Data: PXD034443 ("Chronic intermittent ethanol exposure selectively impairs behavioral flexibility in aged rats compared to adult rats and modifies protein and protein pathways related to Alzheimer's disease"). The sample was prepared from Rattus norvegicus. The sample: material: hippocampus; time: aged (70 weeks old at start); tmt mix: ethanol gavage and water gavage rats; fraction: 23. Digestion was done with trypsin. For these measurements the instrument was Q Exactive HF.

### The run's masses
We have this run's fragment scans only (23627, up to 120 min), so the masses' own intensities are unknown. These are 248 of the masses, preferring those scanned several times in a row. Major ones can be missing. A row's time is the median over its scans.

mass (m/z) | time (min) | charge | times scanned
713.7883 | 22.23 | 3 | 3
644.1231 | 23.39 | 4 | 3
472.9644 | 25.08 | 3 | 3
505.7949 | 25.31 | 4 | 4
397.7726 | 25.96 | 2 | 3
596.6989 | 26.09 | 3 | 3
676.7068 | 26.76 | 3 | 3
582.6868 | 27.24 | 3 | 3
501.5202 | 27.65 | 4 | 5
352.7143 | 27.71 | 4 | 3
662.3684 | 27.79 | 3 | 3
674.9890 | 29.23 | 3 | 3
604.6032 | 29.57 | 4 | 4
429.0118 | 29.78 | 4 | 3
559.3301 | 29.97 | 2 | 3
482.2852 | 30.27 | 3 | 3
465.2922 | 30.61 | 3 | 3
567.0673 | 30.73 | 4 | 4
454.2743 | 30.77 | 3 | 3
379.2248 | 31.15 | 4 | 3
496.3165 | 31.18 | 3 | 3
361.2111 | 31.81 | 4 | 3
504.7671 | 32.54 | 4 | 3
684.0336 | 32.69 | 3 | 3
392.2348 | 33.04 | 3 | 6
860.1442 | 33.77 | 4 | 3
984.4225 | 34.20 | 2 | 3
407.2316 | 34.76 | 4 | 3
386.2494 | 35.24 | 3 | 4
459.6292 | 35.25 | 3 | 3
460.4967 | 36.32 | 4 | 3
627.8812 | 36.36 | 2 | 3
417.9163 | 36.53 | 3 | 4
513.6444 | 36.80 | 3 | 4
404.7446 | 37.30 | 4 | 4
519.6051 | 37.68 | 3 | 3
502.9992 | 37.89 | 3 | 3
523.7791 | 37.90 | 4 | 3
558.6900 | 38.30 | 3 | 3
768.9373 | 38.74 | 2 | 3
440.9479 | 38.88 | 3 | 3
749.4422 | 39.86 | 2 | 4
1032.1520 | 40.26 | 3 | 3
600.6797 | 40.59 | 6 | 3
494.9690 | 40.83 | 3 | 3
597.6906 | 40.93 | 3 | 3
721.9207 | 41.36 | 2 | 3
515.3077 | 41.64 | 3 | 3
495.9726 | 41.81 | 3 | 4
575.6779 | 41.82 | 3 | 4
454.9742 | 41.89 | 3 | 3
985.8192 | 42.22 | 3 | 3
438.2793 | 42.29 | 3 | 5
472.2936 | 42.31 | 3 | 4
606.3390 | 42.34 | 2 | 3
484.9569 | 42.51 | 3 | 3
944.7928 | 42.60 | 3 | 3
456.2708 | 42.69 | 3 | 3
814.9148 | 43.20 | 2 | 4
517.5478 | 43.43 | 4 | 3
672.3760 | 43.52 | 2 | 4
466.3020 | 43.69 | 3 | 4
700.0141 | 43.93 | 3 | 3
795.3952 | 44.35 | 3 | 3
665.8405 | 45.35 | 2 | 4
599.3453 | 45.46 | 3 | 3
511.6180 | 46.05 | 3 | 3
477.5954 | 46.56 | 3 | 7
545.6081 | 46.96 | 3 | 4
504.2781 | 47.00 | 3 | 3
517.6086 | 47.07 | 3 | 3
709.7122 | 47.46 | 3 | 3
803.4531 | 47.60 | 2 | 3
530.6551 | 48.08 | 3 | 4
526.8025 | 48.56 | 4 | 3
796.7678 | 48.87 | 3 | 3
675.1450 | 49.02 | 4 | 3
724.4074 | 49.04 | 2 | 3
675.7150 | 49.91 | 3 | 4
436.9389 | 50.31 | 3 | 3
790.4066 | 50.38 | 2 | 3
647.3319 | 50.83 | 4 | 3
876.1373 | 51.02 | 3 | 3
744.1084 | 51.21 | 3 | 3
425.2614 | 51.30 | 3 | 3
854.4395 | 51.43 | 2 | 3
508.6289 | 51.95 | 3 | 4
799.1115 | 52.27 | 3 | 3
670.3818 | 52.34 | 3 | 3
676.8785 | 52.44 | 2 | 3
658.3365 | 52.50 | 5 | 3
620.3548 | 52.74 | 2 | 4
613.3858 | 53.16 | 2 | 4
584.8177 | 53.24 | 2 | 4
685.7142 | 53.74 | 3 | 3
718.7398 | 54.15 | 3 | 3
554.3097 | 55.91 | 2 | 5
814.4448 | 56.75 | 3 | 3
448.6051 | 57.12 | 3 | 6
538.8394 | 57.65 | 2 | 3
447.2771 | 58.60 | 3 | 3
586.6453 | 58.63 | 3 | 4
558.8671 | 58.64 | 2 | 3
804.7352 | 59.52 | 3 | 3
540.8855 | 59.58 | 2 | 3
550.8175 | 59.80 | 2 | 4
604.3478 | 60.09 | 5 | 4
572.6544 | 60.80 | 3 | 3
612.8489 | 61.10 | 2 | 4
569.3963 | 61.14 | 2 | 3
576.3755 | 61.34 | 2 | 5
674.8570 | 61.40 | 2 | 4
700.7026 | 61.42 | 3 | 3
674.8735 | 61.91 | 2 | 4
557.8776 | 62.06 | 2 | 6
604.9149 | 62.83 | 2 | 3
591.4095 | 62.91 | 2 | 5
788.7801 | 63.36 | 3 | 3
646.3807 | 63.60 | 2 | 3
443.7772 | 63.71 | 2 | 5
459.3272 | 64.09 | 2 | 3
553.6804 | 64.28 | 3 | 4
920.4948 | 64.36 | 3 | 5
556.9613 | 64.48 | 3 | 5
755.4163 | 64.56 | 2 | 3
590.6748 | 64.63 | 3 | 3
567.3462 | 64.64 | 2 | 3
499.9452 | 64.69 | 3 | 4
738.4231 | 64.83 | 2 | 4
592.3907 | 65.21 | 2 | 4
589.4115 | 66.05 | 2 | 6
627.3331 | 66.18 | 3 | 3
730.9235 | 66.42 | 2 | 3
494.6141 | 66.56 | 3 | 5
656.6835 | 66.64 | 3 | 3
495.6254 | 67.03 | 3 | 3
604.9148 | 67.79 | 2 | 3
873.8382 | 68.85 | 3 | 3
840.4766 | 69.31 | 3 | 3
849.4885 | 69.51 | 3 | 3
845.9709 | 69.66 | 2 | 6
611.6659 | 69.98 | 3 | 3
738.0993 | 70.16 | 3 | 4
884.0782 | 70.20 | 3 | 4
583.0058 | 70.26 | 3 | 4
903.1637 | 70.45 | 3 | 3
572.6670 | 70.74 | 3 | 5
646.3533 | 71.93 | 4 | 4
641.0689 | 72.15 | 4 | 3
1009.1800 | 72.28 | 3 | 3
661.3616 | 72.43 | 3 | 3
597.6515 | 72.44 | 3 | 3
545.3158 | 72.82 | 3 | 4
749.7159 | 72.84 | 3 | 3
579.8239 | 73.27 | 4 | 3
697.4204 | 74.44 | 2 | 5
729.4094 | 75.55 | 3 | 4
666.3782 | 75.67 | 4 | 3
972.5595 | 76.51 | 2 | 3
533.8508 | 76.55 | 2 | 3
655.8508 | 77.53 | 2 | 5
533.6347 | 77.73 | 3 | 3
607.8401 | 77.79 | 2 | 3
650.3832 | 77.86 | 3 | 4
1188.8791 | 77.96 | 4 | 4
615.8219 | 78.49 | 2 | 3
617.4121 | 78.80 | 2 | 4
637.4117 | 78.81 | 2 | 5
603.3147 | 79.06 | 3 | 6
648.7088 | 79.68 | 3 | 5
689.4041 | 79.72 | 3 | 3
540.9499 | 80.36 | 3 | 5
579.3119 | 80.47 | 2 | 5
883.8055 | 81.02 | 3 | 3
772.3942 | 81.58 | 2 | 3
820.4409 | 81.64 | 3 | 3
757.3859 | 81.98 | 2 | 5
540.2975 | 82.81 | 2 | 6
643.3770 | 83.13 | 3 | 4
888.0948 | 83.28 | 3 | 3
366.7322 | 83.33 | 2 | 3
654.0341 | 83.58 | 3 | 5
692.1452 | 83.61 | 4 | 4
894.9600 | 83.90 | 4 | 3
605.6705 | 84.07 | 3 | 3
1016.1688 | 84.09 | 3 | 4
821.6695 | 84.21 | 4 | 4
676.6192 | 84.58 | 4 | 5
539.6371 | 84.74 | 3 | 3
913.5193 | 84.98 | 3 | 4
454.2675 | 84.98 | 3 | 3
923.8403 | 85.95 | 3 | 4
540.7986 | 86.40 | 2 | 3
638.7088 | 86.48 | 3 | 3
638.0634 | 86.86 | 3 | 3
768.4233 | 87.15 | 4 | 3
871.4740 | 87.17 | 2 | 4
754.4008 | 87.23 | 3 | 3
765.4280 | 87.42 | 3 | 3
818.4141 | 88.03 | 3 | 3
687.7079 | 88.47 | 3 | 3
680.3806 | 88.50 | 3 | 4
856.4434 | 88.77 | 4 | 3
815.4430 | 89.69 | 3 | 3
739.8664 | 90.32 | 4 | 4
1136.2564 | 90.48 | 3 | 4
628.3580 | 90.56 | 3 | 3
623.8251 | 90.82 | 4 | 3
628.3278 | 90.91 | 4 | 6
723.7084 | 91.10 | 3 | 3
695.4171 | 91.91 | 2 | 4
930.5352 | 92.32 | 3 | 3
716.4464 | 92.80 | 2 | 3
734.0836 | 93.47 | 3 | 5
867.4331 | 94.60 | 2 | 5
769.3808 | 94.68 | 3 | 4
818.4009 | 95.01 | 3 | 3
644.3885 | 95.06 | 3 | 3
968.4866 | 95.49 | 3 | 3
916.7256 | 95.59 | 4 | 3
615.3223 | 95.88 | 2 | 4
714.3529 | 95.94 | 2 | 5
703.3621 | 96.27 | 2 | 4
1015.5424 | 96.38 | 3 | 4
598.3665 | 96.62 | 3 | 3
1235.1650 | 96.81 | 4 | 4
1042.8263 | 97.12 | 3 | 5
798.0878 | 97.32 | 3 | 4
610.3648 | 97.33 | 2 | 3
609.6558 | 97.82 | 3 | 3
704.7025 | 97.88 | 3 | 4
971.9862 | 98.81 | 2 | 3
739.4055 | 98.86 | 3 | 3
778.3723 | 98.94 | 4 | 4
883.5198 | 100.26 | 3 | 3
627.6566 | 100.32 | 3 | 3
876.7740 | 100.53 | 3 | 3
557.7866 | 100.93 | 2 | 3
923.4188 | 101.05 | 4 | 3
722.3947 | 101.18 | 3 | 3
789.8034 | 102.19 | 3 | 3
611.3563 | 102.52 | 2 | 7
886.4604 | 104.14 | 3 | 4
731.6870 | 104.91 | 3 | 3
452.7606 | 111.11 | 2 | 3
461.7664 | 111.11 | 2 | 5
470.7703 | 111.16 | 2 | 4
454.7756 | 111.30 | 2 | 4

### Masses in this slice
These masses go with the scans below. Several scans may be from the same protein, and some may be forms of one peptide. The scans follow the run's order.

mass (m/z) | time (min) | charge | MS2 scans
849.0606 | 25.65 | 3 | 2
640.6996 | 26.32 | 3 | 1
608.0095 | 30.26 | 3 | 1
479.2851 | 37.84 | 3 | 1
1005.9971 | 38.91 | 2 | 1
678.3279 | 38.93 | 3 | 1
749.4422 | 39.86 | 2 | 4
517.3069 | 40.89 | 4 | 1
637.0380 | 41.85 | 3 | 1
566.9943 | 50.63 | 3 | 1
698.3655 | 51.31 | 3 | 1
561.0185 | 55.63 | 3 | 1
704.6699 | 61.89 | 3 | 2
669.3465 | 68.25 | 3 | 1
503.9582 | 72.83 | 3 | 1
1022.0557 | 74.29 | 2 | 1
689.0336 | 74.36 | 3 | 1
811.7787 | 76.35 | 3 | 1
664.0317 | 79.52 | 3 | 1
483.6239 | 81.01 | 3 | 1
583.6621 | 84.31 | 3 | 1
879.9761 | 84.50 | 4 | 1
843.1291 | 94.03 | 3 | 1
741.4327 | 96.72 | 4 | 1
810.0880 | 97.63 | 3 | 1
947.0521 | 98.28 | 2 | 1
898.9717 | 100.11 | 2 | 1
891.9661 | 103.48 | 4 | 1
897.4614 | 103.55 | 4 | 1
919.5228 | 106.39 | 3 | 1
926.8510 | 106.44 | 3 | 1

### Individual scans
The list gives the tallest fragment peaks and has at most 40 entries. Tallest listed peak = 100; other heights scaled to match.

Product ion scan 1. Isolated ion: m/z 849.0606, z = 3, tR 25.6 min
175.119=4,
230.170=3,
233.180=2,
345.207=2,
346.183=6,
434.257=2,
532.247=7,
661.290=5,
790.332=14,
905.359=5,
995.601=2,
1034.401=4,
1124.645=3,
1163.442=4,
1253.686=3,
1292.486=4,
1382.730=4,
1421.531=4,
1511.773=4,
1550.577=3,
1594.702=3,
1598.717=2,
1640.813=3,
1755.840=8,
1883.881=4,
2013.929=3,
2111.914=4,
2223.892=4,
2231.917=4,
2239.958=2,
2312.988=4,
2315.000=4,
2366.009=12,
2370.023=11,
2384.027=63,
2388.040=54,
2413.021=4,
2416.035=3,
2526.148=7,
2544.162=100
Call: [+304.2071]-EK[+304.2071]EEEEEEDEEGEGNR
Probability: 99%
From: Periodic tryptophan protein 2 homolog (Pwp2, D3ZV54)
Peak labels: 175.12 (y1), 346.18 (y3), 532.25 (y5), 661.29 (y6), 790.33 (y7), 905.36 (y8), 1034.40 (y9), 1163.44 (y10), 1292.49 (y11), 1421.53 (y12), 1550.58 (y13), 2111.91 (y15), 434.26 (b1), 995.60 (b3), 1124.65 (b4), 1253.69 (b5), 1382.73 (b6), 1511.77 (b7), 1640.81 (b8), 1755.84 (b9), 2013.93 (b11)

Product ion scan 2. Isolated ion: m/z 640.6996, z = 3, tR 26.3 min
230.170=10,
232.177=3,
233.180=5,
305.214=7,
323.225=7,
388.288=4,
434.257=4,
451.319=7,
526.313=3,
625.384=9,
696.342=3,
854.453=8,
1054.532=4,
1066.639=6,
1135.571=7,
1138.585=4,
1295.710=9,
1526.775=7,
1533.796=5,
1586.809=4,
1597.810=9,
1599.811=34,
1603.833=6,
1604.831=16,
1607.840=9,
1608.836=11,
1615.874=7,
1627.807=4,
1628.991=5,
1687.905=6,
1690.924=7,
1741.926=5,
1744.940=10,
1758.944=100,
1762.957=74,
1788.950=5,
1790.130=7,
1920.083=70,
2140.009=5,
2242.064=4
Call: [+304.2071]-EK[+304.2071]AEGGDSSK[+304.2071]
Probability: 90%
From: Probable ATP-dependent RNA helicase DDX46 (Ddx46, Q62780)
Peak labels: 451.32 (y1), 625.38 (y3), 854.45 (y6), 1054.53 (y8), 434.26 (b1), 1066.64 (b4), 1295.71 (b7), 1920.08 (parent), 305.21 (intact tag)

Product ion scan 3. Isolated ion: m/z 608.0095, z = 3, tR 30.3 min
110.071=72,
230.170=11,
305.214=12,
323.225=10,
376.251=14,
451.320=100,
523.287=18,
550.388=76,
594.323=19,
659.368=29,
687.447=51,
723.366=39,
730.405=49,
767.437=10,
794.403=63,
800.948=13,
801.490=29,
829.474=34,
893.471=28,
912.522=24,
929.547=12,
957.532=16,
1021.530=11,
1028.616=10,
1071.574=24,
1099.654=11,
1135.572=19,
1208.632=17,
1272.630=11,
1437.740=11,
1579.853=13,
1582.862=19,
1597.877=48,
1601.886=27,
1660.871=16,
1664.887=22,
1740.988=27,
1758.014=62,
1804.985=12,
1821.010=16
Call: [+304.2071]-AM[+15.9949]AEAVQNHVK[+304.2071]
Probability: 99%
From: Thioredoxin reductase 2, mitochondrial (Txnrd2, Q9Z0J5)
Peak labels: 451.32 (y1), 550.39 (y2), 687.45 (y3), 801.49 (y4), 929.55 (y5), 1028.62 (y6), 1099.65 (y7), 376.25 (b1), 523.29 (b2), 594.32 (b3), 723.37 (b4), 794.40 (b5), 893.47 (b6), 1021.53 (b7), 1135.57 (b8), 1272.63 (b9), 912.52 (y5-NH3), 659.37 (b4-CH4SO), 730.41 (b5-CH4SO), 829.47 (b6-CH4SO), 957.53 (b7-CH4SO), 1071.57 (b8-CH4SO), 1208.63 (b9-CH4SO), 110.07 (immonium H), 305.21 (intact tag)

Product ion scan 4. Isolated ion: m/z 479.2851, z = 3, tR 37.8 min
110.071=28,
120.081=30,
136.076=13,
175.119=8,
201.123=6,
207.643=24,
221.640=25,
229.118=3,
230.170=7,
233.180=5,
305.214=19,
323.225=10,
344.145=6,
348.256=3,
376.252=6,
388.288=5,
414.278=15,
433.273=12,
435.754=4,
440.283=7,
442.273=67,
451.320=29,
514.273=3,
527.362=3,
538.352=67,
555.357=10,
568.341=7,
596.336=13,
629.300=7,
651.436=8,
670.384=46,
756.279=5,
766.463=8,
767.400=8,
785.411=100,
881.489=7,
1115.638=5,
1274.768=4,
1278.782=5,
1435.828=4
Call: [+304.2071]-HLDDISK[+304.2071]
Probability: 99%
From: Periodic tryptophan protein 2 homolog (Pwp2, D3ZV54)
Peak labels: 451.32 (y1), 538.35 (y2), 651.44 (y3), 766.46 (y4), 881.49 (y5), 442.27 (b1), 221.64 (b1^2), 555.36 (b2), 670.38 (b3), 785.41 (b4), 767.40 (b4-H2O), 414.28 (a1), 527.36 (a2), 201.12 (internal IS), 229.12 (internal LD), 344.15 (internal LDD), 110.07 (immonium H), 305.21 (intact tag)

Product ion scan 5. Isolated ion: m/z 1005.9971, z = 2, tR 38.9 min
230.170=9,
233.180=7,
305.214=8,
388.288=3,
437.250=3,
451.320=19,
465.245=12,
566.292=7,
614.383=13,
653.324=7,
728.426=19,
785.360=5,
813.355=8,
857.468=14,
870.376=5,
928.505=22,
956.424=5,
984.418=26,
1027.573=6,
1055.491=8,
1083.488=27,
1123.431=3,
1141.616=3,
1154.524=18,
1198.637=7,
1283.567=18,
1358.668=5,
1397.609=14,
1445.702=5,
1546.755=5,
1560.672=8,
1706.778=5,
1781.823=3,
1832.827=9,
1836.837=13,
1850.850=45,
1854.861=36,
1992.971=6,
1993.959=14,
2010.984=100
Call: [+304.2071]-C[+57.0215]TSC[+57.0215]GNVAENYK[+304.2071]
Probability: 99%
From: NAD-dependent protein deacylase sirtuin-5, mitochondrial (Sirt5, Q68FX9)
Peak labels: 451.32 (y1), 614.38 (y2), 728.43 (y3), 857.47 (y4), 928.51 (y5), 1027.57 (y6), 1141.62 (y7), 1198.64 (y8), 1358.67 (y9), 1445.70 (y10), 1546.76 (y11), 465.25 (b1), 566.29 (b2), 653.32 (b3), 813.36 (b4), 870.38 (b5), 984.42 (b6), 1083.49 (b7), 1154.52 (b8), 1283.57 (b9), 1397.61 (b10), 1560.67 (b11), 437.25 (a1), 785.36 (a4), 956.42 (a6), 1055.49 (a7), 2010.98 (parent), 305.21 (intact tag)

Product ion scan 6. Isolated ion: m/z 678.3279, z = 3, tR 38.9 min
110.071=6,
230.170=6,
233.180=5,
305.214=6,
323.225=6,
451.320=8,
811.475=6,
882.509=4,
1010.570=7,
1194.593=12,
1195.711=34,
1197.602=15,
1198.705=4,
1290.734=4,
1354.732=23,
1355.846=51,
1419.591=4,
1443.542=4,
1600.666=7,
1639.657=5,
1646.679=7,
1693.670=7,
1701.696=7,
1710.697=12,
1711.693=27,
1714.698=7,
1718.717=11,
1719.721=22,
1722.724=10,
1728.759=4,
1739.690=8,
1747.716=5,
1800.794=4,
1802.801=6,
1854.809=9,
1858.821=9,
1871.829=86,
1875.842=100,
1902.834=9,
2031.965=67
Call: [+304.2071]-C[+57.0215]TSC[+57.0215]GNVAENYK[+304.2071] plus a sodium ion in place of a proton (+21.982 Da), site not determined
Probability: 35%
Next best: something unlisted (confidence 65%)
From: NAD-dependent protein deacylase sirtuin-5, mitochondrial (Sirt5, Q68FX9), if the peptide is right
Peak labels: 451.32 (y1), 1419.59 (b10), 305.21 (intact tag)

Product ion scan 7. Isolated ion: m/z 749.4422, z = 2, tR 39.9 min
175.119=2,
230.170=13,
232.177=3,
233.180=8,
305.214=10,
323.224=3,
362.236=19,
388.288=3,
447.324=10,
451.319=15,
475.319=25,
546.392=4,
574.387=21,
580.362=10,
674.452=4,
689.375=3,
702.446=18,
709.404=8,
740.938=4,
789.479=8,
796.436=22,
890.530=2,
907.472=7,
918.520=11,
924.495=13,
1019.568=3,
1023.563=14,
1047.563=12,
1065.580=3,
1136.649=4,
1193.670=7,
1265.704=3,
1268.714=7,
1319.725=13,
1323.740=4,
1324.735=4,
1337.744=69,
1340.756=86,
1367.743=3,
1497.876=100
Call: [+304.2071]-GIVQSEEK[+304.2071]
Probability: 99%
From: Exocyst complex component 4 (Exoc4, Q62824)
Peak labels: 451.32 (y1), 580.36 (y2), 709.40 (y3), 796.44 (y4), 924.50 (y5), 1023.56 (y6), 1136.65 (y7), 362.24 (b1), 475.32 (b2), 574.39 (b3), 702.45 (b4), 789.48 (b5), 918.52 (b6), 1047.56 (b7), 907.47 (y5-NH3), 447.32 (a2), 546.39 (a3), 674.45 (a4), 890.53 (a6), 1019.57 (a7), 1497.88 (parent), 305.21 (intact tag)

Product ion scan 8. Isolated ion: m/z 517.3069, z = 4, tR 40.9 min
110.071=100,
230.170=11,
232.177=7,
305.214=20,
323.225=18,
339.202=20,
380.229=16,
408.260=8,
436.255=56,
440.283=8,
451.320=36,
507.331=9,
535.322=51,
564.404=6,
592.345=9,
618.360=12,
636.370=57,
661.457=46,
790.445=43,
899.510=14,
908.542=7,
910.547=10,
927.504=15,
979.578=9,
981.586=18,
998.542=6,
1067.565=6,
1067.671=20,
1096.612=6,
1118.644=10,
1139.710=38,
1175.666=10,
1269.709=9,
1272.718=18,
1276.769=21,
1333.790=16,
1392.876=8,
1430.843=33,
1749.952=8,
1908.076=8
Call: not identified

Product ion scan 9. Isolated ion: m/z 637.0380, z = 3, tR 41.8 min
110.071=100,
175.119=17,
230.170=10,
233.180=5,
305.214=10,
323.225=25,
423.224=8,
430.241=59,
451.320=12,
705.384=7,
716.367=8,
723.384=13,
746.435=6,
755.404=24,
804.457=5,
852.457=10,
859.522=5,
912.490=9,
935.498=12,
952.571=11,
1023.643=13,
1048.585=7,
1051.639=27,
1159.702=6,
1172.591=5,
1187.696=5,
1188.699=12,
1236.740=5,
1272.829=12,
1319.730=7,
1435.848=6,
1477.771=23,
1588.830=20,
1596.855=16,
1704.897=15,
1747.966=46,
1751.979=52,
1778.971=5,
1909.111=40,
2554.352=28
Call: [+304.2071]-K[+304.2071]QELEAQVAER
Probability: 90%
From: Trichoplein keratin filament-binding protein (Tchp, D3ZY42)
Peak labels: 175.12 (y1), 1172.59 (y10), 1236.74 (b5), 1435.85 (b7), 1909.11 (parent), 305.21 (intact tag)
Probable second peptide in the scan: [+304.2071]-TTESHLMVTSQTLR, 3+, precursor 636.68. Ions: 705.38 (y6), 723.38 (b4), 804.46 (y7), 935.50 (y8), 1048.59 (y9)

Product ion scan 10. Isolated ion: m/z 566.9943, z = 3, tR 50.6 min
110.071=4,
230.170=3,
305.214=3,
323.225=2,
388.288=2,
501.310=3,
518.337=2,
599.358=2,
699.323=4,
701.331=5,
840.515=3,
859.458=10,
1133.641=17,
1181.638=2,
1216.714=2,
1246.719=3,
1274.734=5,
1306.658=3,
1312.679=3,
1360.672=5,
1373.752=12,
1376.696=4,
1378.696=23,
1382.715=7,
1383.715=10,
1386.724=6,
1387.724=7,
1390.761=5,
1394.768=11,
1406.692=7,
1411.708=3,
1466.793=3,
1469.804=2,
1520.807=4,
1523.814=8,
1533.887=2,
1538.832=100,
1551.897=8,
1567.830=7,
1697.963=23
Call: [+304.2071]-GRPEDK[+304.2071]LEF
Probability: 55%
Next best: something unlisted (confidence 45%)
From: Diacylglycerol kinase beta (Dgkb, P49621), if the peptide is right
Peak labels: 840.52 (y4), 1181.64 (y7), 518.34 (b2), 859.46 (b5), 1533.89 (b8), 501.31 (b2-NH3), 1274.73 (b6-NH3), 305.21 (intact tag)

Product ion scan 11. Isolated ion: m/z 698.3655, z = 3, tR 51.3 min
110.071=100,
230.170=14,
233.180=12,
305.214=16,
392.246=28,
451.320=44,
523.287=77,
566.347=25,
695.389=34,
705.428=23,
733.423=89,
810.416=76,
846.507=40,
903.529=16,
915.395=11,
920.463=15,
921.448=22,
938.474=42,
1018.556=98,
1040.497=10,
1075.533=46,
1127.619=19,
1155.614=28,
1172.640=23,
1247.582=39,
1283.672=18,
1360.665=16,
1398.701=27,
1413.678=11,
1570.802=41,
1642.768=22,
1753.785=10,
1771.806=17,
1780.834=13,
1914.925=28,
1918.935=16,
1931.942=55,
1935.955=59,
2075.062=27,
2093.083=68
Call: none found

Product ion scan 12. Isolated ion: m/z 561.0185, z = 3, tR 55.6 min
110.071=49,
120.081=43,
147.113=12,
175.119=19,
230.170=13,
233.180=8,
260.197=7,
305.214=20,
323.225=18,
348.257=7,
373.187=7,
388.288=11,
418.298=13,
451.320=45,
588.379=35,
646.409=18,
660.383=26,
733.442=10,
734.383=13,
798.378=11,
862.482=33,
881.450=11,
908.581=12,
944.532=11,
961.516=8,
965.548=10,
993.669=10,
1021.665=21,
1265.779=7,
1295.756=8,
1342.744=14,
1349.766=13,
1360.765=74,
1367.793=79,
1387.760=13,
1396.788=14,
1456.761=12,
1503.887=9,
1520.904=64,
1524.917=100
Call: [+304.2071]-K[+304.2071]NGIPFQLR
Probability: 99%
From: glutathione transferase (Gstt3, A0A8I6GKZ0)
Peak labels: 175.12 (y1), 660.38 (y5), 944.53 (y8), 908.58 (b3), 1021.67 (b4), 1265.78 (b6), 993.67 (a4), 120.08 (immonium F), 305.21 (intact tag)

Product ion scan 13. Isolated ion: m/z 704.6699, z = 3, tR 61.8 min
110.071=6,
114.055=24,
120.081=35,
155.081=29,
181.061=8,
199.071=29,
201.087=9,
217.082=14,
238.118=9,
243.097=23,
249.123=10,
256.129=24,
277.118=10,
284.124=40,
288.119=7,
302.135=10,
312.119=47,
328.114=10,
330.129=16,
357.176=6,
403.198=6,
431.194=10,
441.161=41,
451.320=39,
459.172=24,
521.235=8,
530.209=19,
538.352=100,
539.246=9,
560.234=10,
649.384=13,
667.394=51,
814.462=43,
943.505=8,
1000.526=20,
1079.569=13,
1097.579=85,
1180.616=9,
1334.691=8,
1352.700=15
Call: [+42.0106]-AESEAETPGTPGEFESK[+304.2071]
Probability: 99%
From: Sulfotransferase 4A1 (Sult4a1, P63047)
Peak labels: 451.32 (y1), 538.35 (y2), 667.39 (y3), 814.46 (y4), 943.51 (y5), 1000.53 (y6), 1097.58 (y7), 1352.70 (y10), 114.06 (b1), 243.10 (b2), 330.13 (b3), 459.17 (b4), 530.21 (b5), 649.38 (y3-H2O), 1079.57 (y7-H2O), 1180.62 (y8-H2O), 1334.69 (y10-H2O), 312.12 (b3-H2O), 441.16 (b4-H2O), 302.14 (a3), 155.08 (internal PG), 199.07 (internal ES-H2O), 201.09 (internal EA), 217.08 (internal ES), 238.12 (internal TPG-H2O), 249.12 (internal EF-CO), 256.13 (internal TPG), 277.12 (internal EF), 284.12 (internal PGE), 288.12 (internal SEA), 357.18 (internal TPGT), 431.19 (internal PGEF), 539.25 (internal PGTPGE), 560.23 (internal PGEFE), 120.08 (immonium F)

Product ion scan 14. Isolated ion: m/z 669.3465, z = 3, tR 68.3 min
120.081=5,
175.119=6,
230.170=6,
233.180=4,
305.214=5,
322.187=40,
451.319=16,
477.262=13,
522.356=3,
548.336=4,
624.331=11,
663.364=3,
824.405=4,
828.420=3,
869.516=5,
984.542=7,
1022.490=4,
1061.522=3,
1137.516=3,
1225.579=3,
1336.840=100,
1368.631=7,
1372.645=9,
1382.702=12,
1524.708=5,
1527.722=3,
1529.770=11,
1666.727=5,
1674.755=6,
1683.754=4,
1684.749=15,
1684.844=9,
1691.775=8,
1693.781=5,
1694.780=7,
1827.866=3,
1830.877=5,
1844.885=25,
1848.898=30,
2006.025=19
Call: [+304.2071]-GDFPWDDK[+304.2071]DFR
Probability: 99%
From: AFG3 like matrix AAA peptidase subunit 2 (Afg3l2, F1LN92)
Peak labels: 175.12 (y1), 322.19 (y2), 869.52 (y4), 984.54 (y5), 1382.70 (y8), 1529.77 (y9), 477.26 (b2), 624.33 (b3), 1022.49 (b6), 1137.52 (b7), 1684.84 (b9), 2006.03 (parent), 663.36 (internal DDK[+304.2071]), 1061.52 (internal PWDDK[+304.2071]D), 120.08 (immonium F), 305.21 (intact tag)

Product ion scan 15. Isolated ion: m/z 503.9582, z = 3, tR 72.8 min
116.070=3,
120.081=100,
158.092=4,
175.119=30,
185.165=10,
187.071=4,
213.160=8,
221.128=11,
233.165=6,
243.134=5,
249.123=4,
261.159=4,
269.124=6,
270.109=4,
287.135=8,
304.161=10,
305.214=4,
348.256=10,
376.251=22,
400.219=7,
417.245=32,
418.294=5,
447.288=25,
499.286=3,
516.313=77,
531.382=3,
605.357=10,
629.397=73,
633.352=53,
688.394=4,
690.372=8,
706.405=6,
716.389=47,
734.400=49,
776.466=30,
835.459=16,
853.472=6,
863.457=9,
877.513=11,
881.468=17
Call: [+304.2071]-AAGETFLVLER
Probability: 99%
From: NCK interacting protein with SH3 domain (Nckipsd, D3ZWX4)
Peak labels: 175.12 (y1), 304.16 (y2), 417.25 (y3), 516.31 (y4), 629.40 (y5), 776.47 (y6), 877.51 (y7), 376.25 (b1), 447.29 (b2), 633.35 (b4), 734.40 (b5), 881.47 (b6), 158.09 (y1-NH3), 287.14 (y2-NH3), 400.22 (y3-NH3), 499.29 (y4-NH3), 716.39 (b5-H2O), 863.46 (b6-H2O), 348.26 (a1), 605.36 (a4), 706.41 (a5), 853.47 (a6), 185.17 (internal LV-CO), 187.07 (internal GE), 213.16 (internal LV), 221.13 (internal TF-CO), 233.17 (internal FL-CO), 243.13 (internal LE), 249.12 (internal TF), 261.16 (internal FL), 120.08 (immonium F), 305.21 (intact tag)

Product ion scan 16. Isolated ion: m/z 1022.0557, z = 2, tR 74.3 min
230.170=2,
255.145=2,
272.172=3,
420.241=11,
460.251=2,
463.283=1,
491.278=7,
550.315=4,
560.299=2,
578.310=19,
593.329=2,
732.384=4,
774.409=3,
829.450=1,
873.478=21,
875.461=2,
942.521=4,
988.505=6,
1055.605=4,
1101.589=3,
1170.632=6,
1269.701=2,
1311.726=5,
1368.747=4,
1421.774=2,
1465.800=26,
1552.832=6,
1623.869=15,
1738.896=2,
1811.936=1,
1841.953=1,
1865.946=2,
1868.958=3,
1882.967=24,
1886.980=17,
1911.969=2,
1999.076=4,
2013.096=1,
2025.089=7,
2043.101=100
Call: [+304.2071]-DASPGPLIDVSNISTPR
Probability: 99%
From: Exocyst complex component 4 (Exoc4, Q62824)
Peak labels: 272.17 (y2), 460.25 (y4), 774.41 (y7), 873.48 (y8), 988.51 (y9), 1101.59 (y10), 1311.73 (y12), 1368.75 (y13), 1465.80 (y14), 1552.83 (y15), 1623.87 (y16), 420.24 (b1), 491.28 (b2), 578.31 (b3), 732.38 (b5), 942.52 (b7), 1055.61 (b8), 1170.63 (b9), 1269.70 (b10), 255.15 (y2-NH3), 560.30 (b3-H2O), 463.28 (a2), 550.32 (a3), 2043.10 (parent), 593.33 (internal PGPLID)

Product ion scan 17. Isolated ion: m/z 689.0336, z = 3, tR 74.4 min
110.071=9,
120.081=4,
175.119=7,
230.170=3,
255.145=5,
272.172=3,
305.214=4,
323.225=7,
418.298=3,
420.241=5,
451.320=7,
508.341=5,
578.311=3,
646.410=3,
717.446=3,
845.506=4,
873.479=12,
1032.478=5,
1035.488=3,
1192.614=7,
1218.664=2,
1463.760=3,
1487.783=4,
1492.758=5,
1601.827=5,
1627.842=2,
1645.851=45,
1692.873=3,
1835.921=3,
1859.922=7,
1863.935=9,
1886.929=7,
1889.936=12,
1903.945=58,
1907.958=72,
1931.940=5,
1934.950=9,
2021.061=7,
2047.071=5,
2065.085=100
Call: [+304.2071]-DASPGPLIDVSNISTPR, carrying a sodium ion in place of a proton (+21.982 Da) at an undetermined site
Probability: 40%
Next best: something unlisted (confidence 60%)
From: Exocyst complex component 4 (Exoc4, Q62824), if the peptide is right
Peak labels: 175.12 (y1), 272.17 (y2), 873.48 (y8), 1487.78 (y14), 1645.85 (y16), 420.24 (b1), 578.31 (b3), 1192.61 (b9), 1492.76 (b12), 1692.87 (b14), 255.15 (y2-NH3), 1627.84 (y16-H2O), 2065.09 (parent), 305.21 (intact tag)

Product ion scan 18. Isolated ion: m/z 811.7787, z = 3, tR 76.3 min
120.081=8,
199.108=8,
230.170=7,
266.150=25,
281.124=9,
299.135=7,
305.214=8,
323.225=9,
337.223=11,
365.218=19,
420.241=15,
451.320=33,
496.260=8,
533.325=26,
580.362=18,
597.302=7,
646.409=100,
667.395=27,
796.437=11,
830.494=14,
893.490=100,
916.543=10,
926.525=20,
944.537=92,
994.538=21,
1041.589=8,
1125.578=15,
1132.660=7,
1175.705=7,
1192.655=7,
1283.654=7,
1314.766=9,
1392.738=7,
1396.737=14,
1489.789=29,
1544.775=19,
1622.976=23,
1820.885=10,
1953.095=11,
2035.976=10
Call: [+304.2071]-DILPSNPPAVMTPESEK[+304.2071]
Probability: 99%
From: Protein KTI12 homolog (Kti12, Q5I0L7)
Peak labels: 451.32 (y1), 580.36 (y2), 667.40 (y3), 796.44 (y4), 893.49 (y5), 994.54 (y6), 1125.58 (y7), 1392.74 (y10), 1489.79 (y11), 420.24 (b1), 533.33 (b2), 646.41 (b3), 830.49 (b5), 944.54 (b6), 1041.59 (b7), 926.53 (b6-H2O), 1192.66 (b9-NH3), 916.54 (a6), 199.11 (internal TP), 266.15 (internal PPA), 281.12 (internal PSN-H2O), 299.14 (internal PSN), 365.22 (internal PPAV), 496.26 (internal PPAVM), 597.30 (internal PPAVMT), 305.21 (intact tag)

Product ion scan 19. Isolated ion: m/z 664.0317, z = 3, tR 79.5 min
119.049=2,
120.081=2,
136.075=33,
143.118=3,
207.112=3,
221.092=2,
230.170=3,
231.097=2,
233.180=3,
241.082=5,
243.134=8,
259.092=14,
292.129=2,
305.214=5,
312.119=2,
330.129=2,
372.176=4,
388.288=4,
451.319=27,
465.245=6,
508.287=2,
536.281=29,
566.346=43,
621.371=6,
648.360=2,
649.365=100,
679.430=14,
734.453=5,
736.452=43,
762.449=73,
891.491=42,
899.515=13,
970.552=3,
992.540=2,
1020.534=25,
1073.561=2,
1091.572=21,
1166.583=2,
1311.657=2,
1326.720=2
Call: [+304.2071]-C[+57.0215]ALIEEAYGLDK[+304.2071]
Probability: 99%
From: Importin subunit alpha-5 (Kpna1, P83953) (or a close relative)
Peak labels: 451.32 (y1), 566.35 (y2), 679.43 (y3), 736.45 (y4), 899.52 (y5), 970.55 (y6), 465.25 (b1), 536.28 (b2), 649.37 (b3), 762.45 (b4), 891.49 (b5), 1020.53 (b6), 1091.57 (b7), 1311.66 (b9), 1073.56 (b7-H2O), 508.29 (a2), 621.37 (a3), 734.45 (a4), 992.54 (a6), 221.09 (internal YG), 231.10 (internal EE-CO), 241.08 (internal EE-H2O), 243.13 (internal IE), 259.09 (internal EE), 292.13 (internal AYG), 312.12 (internal EEA-H2O), 330.13 (internal EEA), 372.18 (internal IEE), 136.08 (immonium Y), 305.21 (intact tag)

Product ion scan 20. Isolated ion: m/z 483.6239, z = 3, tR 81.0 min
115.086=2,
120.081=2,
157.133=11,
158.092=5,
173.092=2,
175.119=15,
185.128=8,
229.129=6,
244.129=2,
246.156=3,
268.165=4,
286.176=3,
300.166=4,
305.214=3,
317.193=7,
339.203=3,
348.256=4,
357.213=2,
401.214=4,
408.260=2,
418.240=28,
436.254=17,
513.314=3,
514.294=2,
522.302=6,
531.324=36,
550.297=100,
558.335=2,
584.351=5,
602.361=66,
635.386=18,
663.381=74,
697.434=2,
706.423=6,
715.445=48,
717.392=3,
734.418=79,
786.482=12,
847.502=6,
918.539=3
Call: [+304.2071]-MNLAIALTAAR
Probability: 99%
From: Glycerol-3-phosphate dehydrogenase, mitochondrial (Gpd2, P35571)
Peak labels: 175.12 (y1), 246.16 (y2), 317.19 (y3), 418.24 (y4), 531.32 (y5), 602.36 (y6), 715.45 (y7), 786.48 (y8), 436.25 (b1), 550.30 (b2), 663.38 (b3), 734.42 (b4), 847.50 (b5), 918.54 (b6), 158.09 (y1-NH3), 229.13 (y2-NH3), 300.17 (y3-NH3), 401.21 (y4-NH3), 513.31 (y5-H2O), 514.29 (y5-NH3), 584.35 (y6-H2O), 697.43 (y7-H2O), 717.39 (b4-NH3), 408.26 (a1), 522.30 (a2), 635.39 (a3), 706.42 (a4), 157.13 (internal LA-CO), 173.09 (internal TA), 185.13 (internal LA), 244.13 (internal TAA), 268.17 (internal ALT-H2O), 286.18 (internal ALT), 357.21 (internal ALTA), 305.21 (intact tag)

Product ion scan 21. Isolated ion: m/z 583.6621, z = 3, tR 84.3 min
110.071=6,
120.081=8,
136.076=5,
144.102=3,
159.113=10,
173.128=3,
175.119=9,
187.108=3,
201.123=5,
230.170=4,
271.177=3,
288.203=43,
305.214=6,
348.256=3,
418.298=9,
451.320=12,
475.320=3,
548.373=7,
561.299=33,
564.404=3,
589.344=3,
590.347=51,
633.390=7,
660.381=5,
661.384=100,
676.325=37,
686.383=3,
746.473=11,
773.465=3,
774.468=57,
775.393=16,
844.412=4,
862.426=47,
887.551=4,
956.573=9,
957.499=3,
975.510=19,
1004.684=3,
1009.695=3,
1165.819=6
Call: [+304.2071]-LGDAILSVN[+0.9840]GTDLR
Probability: 99%
From: Beta-2-syntrophin (Sntb2, D3ZMX6)
Peak labels: 175.12 (y1), 288.20 (y2), 561.30 (y5), 676.33 (y6), 775.39 (y7), 862.43 (y8), 975.51 (y9), 418.30 (b1), 475.32 (b2), 590.35 (b3), 661.38 (b4), 774.47 (b5), 887.55 (b6), 271.18 (y2-NH3), 844.41 (y8-H2O), 957.50 (y9-H2O), 956.57 (b7-H2O), 633.39 (a4), 746.47 (a5), 159.11 (internal SV-CO), 173.13 (internal LS-CO), 187.11 (internal SV), 201.12 (internal LS), 305.21 (intact tag)

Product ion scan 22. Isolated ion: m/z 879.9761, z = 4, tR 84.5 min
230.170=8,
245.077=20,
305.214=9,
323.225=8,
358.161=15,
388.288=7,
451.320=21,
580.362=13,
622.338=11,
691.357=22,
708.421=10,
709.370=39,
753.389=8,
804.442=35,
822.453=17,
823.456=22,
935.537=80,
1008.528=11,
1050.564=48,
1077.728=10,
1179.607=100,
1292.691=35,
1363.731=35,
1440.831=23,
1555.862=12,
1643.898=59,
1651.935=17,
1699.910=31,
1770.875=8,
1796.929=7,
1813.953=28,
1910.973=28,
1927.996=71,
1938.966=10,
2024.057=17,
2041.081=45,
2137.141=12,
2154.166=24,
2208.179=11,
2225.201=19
Call: [+304.2071]-ESTSLLDELALINNGSDK[+304.2071]GNEQEK[+304.2071]
Probability: 99%
From: SEC14 domain and spectrin repeat-containing protein 1 (Sestd1, B5DFL9)
Peak labels: 451.32 (y1), 580.36 (y2), 708.42 (y3), 1008.53 (y6), 1440.83 (y7), 1555.86 (y8), 1699.91 (y10), 1813.95 (y11), 1928.00 (y12), 2041.08 (y13), 2154.17 (y14), 2225.20 (y15), 622.34 (b3), 709.37 (b4), 822.45 (b5), 935.54 (b6), 1050.56 (b7), 1179.61 (b8), 1292.69 (b9), 1363.73 (b10), 1796.93 (y11-NH3), 1910.97 (y12-NH3), 2024.06 (y13-NH3), 2137.14 (y14-NH3), 2208.18 (y15-NH3), 691.36 (b4-H2O), 804.44 (b5-H2O), 245.08 (internal DE), 358.16 (internal LDE), 305.21 (intact tag)

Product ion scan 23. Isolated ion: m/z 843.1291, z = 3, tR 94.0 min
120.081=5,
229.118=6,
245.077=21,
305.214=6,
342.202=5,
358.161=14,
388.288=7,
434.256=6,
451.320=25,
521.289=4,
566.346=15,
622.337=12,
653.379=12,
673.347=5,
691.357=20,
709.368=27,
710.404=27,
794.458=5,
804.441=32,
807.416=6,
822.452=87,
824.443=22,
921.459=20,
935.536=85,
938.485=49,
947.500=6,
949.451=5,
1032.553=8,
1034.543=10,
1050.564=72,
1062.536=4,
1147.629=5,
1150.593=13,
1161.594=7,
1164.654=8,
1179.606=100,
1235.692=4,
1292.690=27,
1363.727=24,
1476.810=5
Relative to scan 22, this peptide measures about 989.51 Da lighter. The peaks in common include scan 22's b4, b5, b6, b7, b8, b9, b10 and y1. Shifted by that mass: that scan's y8 to 566.35 (y2 here), y10 to 710.40 (y4 here), y11 to 824.44 (y5 here), y12 to 938.49 (y6 here), y14 to 1164.65 (y8 here).
Call: [+304.2071]-ESTSLLDELALINNGSDK[+304.2071]
Probability: 99%
From: SEC14 domain and spectrin repeat-containing protein 1 (Sestd1, B5DFL9)
Peak labels: 451.32 (y1), 566.35 (y2), 653.38 (y3), 710.40 (y4), 824.44 (y5), 938.49 (y6), 1164.65 (y8), 1235.69 (y9), 434.26 (b1), 521.29 (b2), 622.34 (b3), 709.37 (b4), 822.45 (b5), 935.54 (b6), 1050.56 (b7), 1179.61 (b8), 1292.69 (b9), 1363.73 (b10), 1476.81 (b11), 807.42 (y5-NH3), 921.46 (y6-NH3), 1034.54 (y7-NH3), 1147.63 (y8-NH3), 691.36 (b4-H2O), 804.44 (b5-H2O), 1032.55 (b7-H2O), 1161.59 (b8-H2O), 794.46 (a5), 229.12 (internal LD), 245.08 (internal DE), 342.20 (internal LLD), 358.16 (internal LDE), 305.21 (intact tag)

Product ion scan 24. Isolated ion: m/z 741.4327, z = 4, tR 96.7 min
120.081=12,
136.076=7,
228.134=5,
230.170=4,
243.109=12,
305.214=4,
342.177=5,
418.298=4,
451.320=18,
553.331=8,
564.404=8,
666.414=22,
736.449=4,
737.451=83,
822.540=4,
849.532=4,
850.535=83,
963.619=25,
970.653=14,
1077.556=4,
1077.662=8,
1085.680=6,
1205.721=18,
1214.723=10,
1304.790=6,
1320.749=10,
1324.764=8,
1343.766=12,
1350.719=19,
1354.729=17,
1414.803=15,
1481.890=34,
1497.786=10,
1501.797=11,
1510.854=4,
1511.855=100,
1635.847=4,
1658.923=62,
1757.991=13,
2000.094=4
Call: [+304.2071]-TFLALINQVFPAEEDSK[+304.2071]K[+304.2071]
Probability: 99%
From: Unconventional myosin-VI (Myo6, A0A8I6ACM8)
Peak labels: 451.32 (y1), 970.65 (y3), 1085.68 (y4), 1214.72 (y5), 1343.77 (y6), 1414.80 (y7), 1511.86 (y8), 1658.92 (y9), 1757.99 (y10), 2000.09 (y12), 553.33 (b2), 666.41 (b3), 737.45 (b4), 850.54 (b5), 963.62 (b6), 1077.66 (b7), 1205.72 (b8), 1304.79 (b9), 822.54 (a5), 228.13 (internal IN), 243.11 (internal NQ), 342.18 (internal NQV), 120.08 (immonium F), 305.21 (intact tag)

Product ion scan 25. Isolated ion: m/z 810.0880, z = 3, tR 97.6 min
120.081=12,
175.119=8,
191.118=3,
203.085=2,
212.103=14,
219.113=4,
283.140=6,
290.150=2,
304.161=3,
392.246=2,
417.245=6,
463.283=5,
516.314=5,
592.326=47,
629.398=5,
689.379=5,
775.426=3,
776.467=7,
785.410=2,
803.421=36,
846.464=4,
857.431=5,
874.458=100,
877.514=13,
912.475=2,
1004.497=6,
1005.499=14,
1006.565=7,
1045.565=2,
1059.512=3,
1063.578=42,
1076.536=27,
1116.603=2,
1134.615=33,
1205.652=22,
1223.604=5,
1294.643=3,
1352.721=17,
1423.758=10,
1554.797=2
Compared with scan 15, the neutral mass is about 918.39 Da heavier. The peaks in common include scan 15's y1, y2, y3, y4, y5, y6 and y7. Moved by the same mass: that scan's b1 to 1294.64 (b10 here).
Call: [+304.2071]-SAEPNAMAFAAGETFLVLER
Probability: 99%
From: NCK interacting protein with SH3 domain (Nckipsd, D3ZWX4)
Peak labels: 175.12 (y1), 304.16 (y2), 417.25 (y3), 516.31 (y4), 629.40 (y5), 776.47 (y6), 877.51 (y7), 1006.57 (y8), 1063.58 (y9), 1134.62 (y10), 1205.65 (y11), 1352.72 (y12), 1423.76 (y13), 1554.80 (y14), 392.25 (b1), 463.28 (b2), 592.33 (b3), 689.38 (b4), 803.42 (b5), 874.46 (b6), 1005.50 (b7), 1076.54 (b8), 1223.60 (b9), 1294.64 (b10), 1045.57 (y9-H2O), 1116.60 (y10-H2O), 785.41 (b5-H2O), 857.43 (b6-NH3), 1059.51 (b8-NH3), 775.43 (a5), 846.46 (a6), 191.12 (internal AF-CO), 203.09 (internal AM), 212.10 (internal PN), 219.11 (internal AF), 283.14 (internal PNA), 290.15 (internal AFA), 120.08 (immonium F)

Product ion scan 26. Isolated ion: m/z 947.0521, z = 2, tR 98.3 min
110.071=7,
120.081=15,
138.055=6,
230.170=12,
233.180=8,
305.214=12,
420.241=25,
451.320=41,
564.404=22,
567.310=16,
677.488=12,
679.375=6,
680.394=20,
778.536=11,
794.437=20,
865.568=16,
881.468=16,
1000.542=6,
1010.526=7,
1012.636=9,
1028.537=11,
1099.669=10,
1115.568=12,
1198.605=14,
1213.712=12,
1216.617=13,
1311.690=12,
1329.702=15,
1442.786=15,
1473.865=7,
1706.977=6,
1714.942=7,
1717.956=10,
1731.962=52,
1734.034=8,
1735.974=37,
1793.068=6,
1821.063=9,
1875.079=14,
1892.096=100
Call: [+304.2071]-DFLNSFSTLLK[+304.2071]
Probability: 99%
From: Guanylate cyclase soluble subunit alpha-1 (Gucy1a1, P19686)
Peak labels: 451.32 (y1), 564.40 (y2), 677.49 (y3), 778.54 (y4), 865.57 (y5), 1012.64 (y6), 1099.67 (y7), 1213.71 (y8), 1473.87 (y10), 420.24 (b1), 567.31 (b2), 680.39 (b3), 794.44 (b4), 881.47 (b5), 1028.54 (b6), 1115.57 (b7), 1216.62 (b8), 1329.70 (b9), 1442.79 (b10), 1010.53 (b6-H2O), 1198.61 (b8-H2O), 1311.69 (b9-H2O), 1000.54 (a6), 120.08 (immonium F), 305.21 (intact tag)

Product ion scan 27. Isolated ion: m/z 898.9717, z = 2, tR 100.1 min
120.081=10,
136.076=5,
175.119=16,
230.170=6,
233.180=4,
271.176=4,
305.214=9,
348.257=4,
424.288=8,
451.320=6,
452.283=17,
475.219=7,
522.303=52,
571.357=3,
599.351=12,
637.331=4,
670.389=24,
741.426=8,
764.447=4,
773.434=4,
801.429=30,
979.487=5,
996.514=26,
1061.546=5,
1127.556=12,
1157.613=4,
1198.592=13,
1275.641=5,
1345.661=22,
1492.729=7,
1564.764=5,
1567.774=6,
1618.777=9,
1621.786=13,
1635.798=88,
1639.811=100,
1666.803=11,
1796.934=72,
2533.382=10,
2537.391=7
Call: [+304.2071]-FFAMPYVDSFIR
Probability: 99%
From: Large ribosomal subunit protein uL29m (Mrpl47, F7EW23)
Peak labels: 175.12 (y1), 522.30 (y4), 637.33 (y5), 996.51 (y8), 1127.56 (y9), 1198.59 (y10), 1345.66 (y11), 452.28 (b1), 599.35 (b2), 670.39 (b3), 801.43 (b4), 1061.55 (b6), 1275.64 (b8), 271.18 (y2-NH3), 979.49 (y8-NH3), 424.29 (a1), 571.36 (a2), 773.43 (a4), 1796.93 (parent), 475.22 (internal PYVD), 120.08 (immonium F), 136.08 (immonium Y), 305.21 (intact tag)

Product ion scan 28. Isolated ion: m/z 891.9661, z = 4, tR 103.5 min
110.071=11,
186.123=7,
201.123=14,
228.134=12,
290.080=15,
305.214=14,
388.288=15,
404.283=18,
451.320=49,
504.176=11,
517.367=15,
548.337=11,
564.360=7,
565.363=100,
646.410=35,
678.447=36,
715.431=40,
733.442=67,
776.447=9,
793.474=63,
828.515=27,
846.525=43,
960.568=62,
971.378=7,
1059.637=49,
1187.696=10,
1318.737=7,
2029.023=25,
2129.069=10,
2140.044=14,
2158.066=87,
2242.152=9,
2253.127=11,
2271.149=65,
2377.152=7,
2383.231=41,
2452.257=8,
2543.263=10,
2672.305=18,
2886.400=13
Call: [+304.2071]-VLESINVQMDEDTLHEILC[+57.0215]EVDLNK[+304.2071]
Probability: 99%
From: Glycerol-3-phosphate dehydrogenase, mitochondrial (Gpd2, P35571)
Peak labels: 451.32 (y1), 565.36 (y2), 678.45 (y3), 793.47 (y4), 404.28 (b1), 517.37 (b2), 646.41 (b3), 733.44 (b4), 846.53 (b5), 960.57 (b6), 1059.64 (b7), 1187.70 (b8), 1318.74 (b9), 2029.02 (b15), 2158.07 (b16), 2271.15 (b17), 548.34 (y2-NH3), 776.45 (y4-NH3), 715.43 (b4-H2O), 828.52 (b5-H2O), 2140.04 (b16-H2O), 2253.13 (b17-H2O), 201.12 (internal SI), 228.13 (internal IN), 290.08 (internal C[+57.0215]E), 504.18 (internal QMDE), 110.07 (immonium H), 305.21 (intact tag)

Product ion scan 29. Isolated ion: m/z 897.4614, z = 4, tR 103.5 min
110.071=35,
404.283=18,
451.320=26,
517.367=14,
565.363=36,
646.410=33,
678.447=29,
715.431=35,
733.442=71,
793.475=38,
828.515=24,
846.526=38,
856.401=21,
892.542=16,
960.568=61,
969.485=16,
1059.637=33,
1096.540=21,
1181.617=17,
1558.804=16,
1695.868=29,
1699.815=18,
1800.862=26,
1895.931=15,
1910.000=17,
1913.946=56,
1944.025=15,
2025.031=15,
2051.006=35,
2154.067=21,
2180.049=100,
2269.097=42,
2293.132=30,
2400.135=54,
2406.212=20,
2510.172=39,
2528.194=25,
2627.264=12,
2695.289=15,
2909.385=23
Against scan 28, the neutral mass is about 21.98 Da heavier. Recurring here: scan 28's b4, b5, b6, b7, y1, y2, y3 and y4. Moved by the same mass: scan 28's b16 to 2180.05, b17 to 2293.13.
Call: [+304.2071]-VLESINVQMDEDTLHEILC[+57.0215]EVDLNK[+304.2071] and a sodium ion in place of a proton (+21.982 Da), position not fixed by the fragments
Probability: 90%
From: Glycerol-3-phosphate dehydrogenase, mitochondrial (Gpd2, P35571)
Peak labels: 451.32 (y1), 565.36 (y2), 678.45 (y3), 793.48 (y4), 892.54 (y5), 1181.62 (y7), 1558.80 (y10), 1695.87 (y11), 1910.00 (y13), 2025.03 (y14), 2154.07 (y15), 2269.10 (y16), 2400.14 (y17), 2528.19 (y18), 2627.26 (y19), 404.28 (b1), 517.37 (b2), 646.41 (b3), 733.44 (b4), 846.53 (b5), 960.57 (b6), 1059.64 (b7), 2180.05 (b16), 2293.13 (b17), 2406.21 (b18), 2695.29 (b20), 2909.39 (b22), 2510.17 (y18-H2O), 715.43 (b4-H2O), 828.52 (b5-H2O), 110.07 (immonium H)

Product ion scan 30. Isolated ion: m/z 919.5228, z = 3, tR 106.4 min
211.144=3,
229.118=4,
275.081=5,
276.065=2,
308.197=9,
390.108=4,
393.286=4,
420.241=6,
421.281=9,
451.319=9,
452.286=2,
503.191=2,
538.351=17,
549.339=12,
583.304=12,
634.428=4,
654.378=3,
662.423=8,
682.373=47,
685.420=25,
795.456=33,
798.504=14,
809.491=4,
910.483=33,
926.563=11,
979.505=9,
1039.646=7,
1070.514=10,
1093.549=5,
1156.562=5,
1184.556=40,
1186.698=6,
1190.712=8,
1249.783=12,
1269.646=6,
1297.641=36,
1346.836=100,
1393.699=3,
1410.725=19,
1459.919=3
Call: [+304.2071]-DYVLDC[+57.0215]NILPPLLQLFSK[+304.2071]
Probability: 99%
From: Importin subunit alpha-5 (Kpna1, P83953)
Peak labels: 451.32 (y1), 538.35 (y2), 685.42 (y3), 798.50 (y4), 926.56 (y5), 1039.65 (y6), 1249.78 (y8), 1346.84 (y9), 1459.92 (y10), 420.24 (b1), 583.30 (b2), 682.37 (b3), 795.46 (b4), 910.48 (b5), 1070.51 (b6), 1184.56 (b7), 1297.64 (b8), 1410.73 (b9), 1393.70 (b9-NH3), 654.38 (a3), 1156.56 (a7), 1269.65 (a8), 211.14 (internal LP), 229.12 (internal LD), 275.08 (internal C[+57.0215]N), 276.07 (internal DC[+57.0215]), 308.20 (internal LPP), 390.11 (internal DC[+57.0215]N), 421.28 (internal ILPP), 452.29 (internal PLLQ), 503.19 (internal LDC[+57.0215]N), 549.34 (internal PPLLQ), 662.42 (internal PPLLQL)

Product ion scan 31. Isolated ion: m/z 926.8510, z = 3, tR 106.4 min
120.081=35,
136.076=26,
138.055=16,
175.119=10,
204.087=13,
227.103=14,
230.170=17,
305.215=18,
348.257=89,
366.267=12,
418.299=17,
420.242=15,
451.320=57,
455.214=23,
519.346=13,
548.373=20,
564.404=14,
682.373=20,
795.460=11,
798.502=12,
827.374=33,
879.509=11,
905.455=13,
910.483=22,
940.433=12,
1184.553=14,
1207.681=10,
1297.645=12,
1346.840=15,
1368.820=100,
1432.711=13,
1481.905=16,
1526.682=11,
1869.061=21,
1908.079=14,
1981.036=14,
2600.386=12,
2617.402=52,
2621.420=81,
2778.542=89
Call: not identified

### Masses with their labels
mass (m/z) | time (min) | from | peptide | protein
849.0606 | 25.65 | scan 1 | [+304.2071]-EK[+304.2071]EEEEEEDEEGEGNR | Pwp2
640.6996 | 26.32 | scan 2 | [+304.2071]-EK[+304.2071]AEGGDSSK[+304.2071] | Ddx46
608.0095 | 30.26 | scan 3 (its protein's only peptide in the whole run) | [+304.2071]-AM[+15.9949]AEAVQNHVK[+304.2071] | Txnrd2 (rests on one peptide)
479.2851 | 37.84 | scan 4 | [+304.2071]-HLDDISK[+304.2071] | Pwp2
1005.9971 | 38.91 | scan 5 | [+304.2071]-C[+57.0215]TSC[+57.0215]GNVAENYK[+304.2071] | Sirt5
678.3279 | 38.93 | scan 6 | [+304.2071]-C[+57.0215]TSC[+57.0215]GNVAENYK[+304.2071] with a sodium ion in place of a proton (+21.982 Da); the site is not settled (only a guess) | Sirt5, if the peptide is right
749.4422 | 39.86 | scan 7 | [+304.2071]-GIVQSEEK[+304.2071] | Exoc4
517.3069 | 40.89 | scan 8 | unassigned | -
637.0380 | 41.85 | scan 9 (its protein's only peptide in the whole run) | [+304.2071]-K[+304.2071]QELEAQVAER | Tchp (rests on one peptide)
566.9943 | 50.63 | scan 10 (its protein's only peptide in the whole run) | [+304.2071]-GRPEDK[+304.2071]LEF (uncertain) | Dgkb, if the peptide is right (rests on one peptide)
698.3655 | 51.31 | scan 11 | unassigned | -
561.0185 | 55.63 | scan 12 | [+304.2071]-K[+304.2071]NGIPFQLR | Gstt3
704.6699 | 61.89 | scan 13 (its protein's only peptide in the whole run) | [+42.0106]-AESEAETPGTPGEFESK[+304.2071] | Sult4a1 (rests on one peptide)
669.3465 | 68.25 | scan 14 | [+304.2071]-GDFPWDDK[+304.2071]DFR | Afg3l2
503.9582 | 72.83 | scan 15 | [+304.2071]-AAGETFLVLER | Nckipsd
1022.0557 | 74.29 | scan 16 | [+304.2071]-DASPGPLIDVSNISTPR | Exoc4
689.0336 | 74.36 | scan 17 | [+304.2071]-DASPGPLIDVSNISTPR and a sodium ion in place of a proton (+21.982 Da), position not fixed by the fragments (only a guess) | Exoc4, if the peptide is right
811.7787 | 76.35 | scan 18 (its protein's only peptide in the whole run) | [+304.2071]-DILPSNPPAVMTPESEK[+304.2071] | Kti12 (rests on one peptide)
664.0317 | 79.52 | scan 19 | [+304.2071]-C[+57.0215]ALIEEAYGLDK[+304.2071] | Kpna1 (or a close relative)
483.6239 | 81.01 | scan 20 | [+304.2071]-MNLAIALTAAR | Gpd2
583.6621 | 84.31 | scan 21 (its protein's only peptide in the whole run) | [+304.2071]-LGDAILSVN[+0.9840]GTDLR | Sntb2 (rests on one peptide)
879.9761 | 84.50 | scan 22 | [+304.2071]-ESTSLLDELALINNGSDK[+304.2071]GNEQEK[+304.2071] | Sestd1
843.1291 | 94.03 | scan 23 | [+304.2071]-ESTSLLDELALINNGSDK[+304.2071] | Sestd1
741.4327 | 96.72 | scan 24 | [+304.2071]-TFLALINQVFPAEEDSK[+304.2071]K[+304.2071] | Myo6
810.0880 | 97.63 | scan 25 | [+304.2071]-SAEPNAMAFAAGETFLVLER | Nckipsd
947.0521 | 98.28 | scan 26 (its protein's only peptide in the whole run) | [+304.2071]-DFLNSFSTLLK[+304.2071] | Gucy1a1 (rests on one peptide)
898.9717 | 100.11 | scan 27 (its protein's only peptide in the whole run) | [+304.2071]-FFAMPYVDSFIR | Mrpl47 (rests on one peptide)
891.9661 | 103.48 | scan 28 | [+304.2071]-VLESINVQMDEDTLHEILC[+57.0215]EVDLNK[+304.2071] | Gpd2
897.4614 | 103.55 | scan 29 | [+304.2071]-VLESINVQMDEDTLHEILC[+57.0215]EVDLNK[+304.2071] + a sodium ion in place of a proton (+21.982 Da) (site open) | Gpd2
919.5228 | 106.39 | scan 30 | [+304.2071]-DYVLDC[+57.0215]NILPPLLQLFSK[+304.2071] | Kpna1
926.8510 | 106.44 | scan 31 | unassigned | -

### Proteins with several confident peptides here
- Scans 1 and 4: 2 peptides of Periodic tryptophan protein 2 homolog (Pwp2, D3ZV54). These scans cover residues 240-255 and 857-863 of its 920 residues.
- Scans 7 and 16: 2 peptides of Exocyst complex component 4 (Exoc4, Q62824). These scans cover residues 224-240 and 626-633 of its 975 residues. Scan 17 may belong here too.
- Scans 15 and 25: 2 peptides of NCK interacting protein with SH3 domain (Nckipsd, D3ZWX4). These scans cover residues 67-86 of its 771 residues.
- Scans 19 and 30: 2 peptides of Importin subunit alpha-5 (Kpna1, P83953). These scans cover residues 205-222 and 469-480 of its 538 residues. 1 of the peptides could also come from a close relative.
- Scans 20, 28 and 29: 2 peptides of Glycerol-3-phosphate dehydrogenase, mitochondrial (Gpd2, P35571). These scans cover residues 228-238 and 651-675 of its 727 residues.
- Scans 22 and 23: 2 peptides of SEC14 domain and spectrin repeat-containing protein 1 (Sestd1, B5DFL9). These scans cover residues 169-192 of its 696 residues.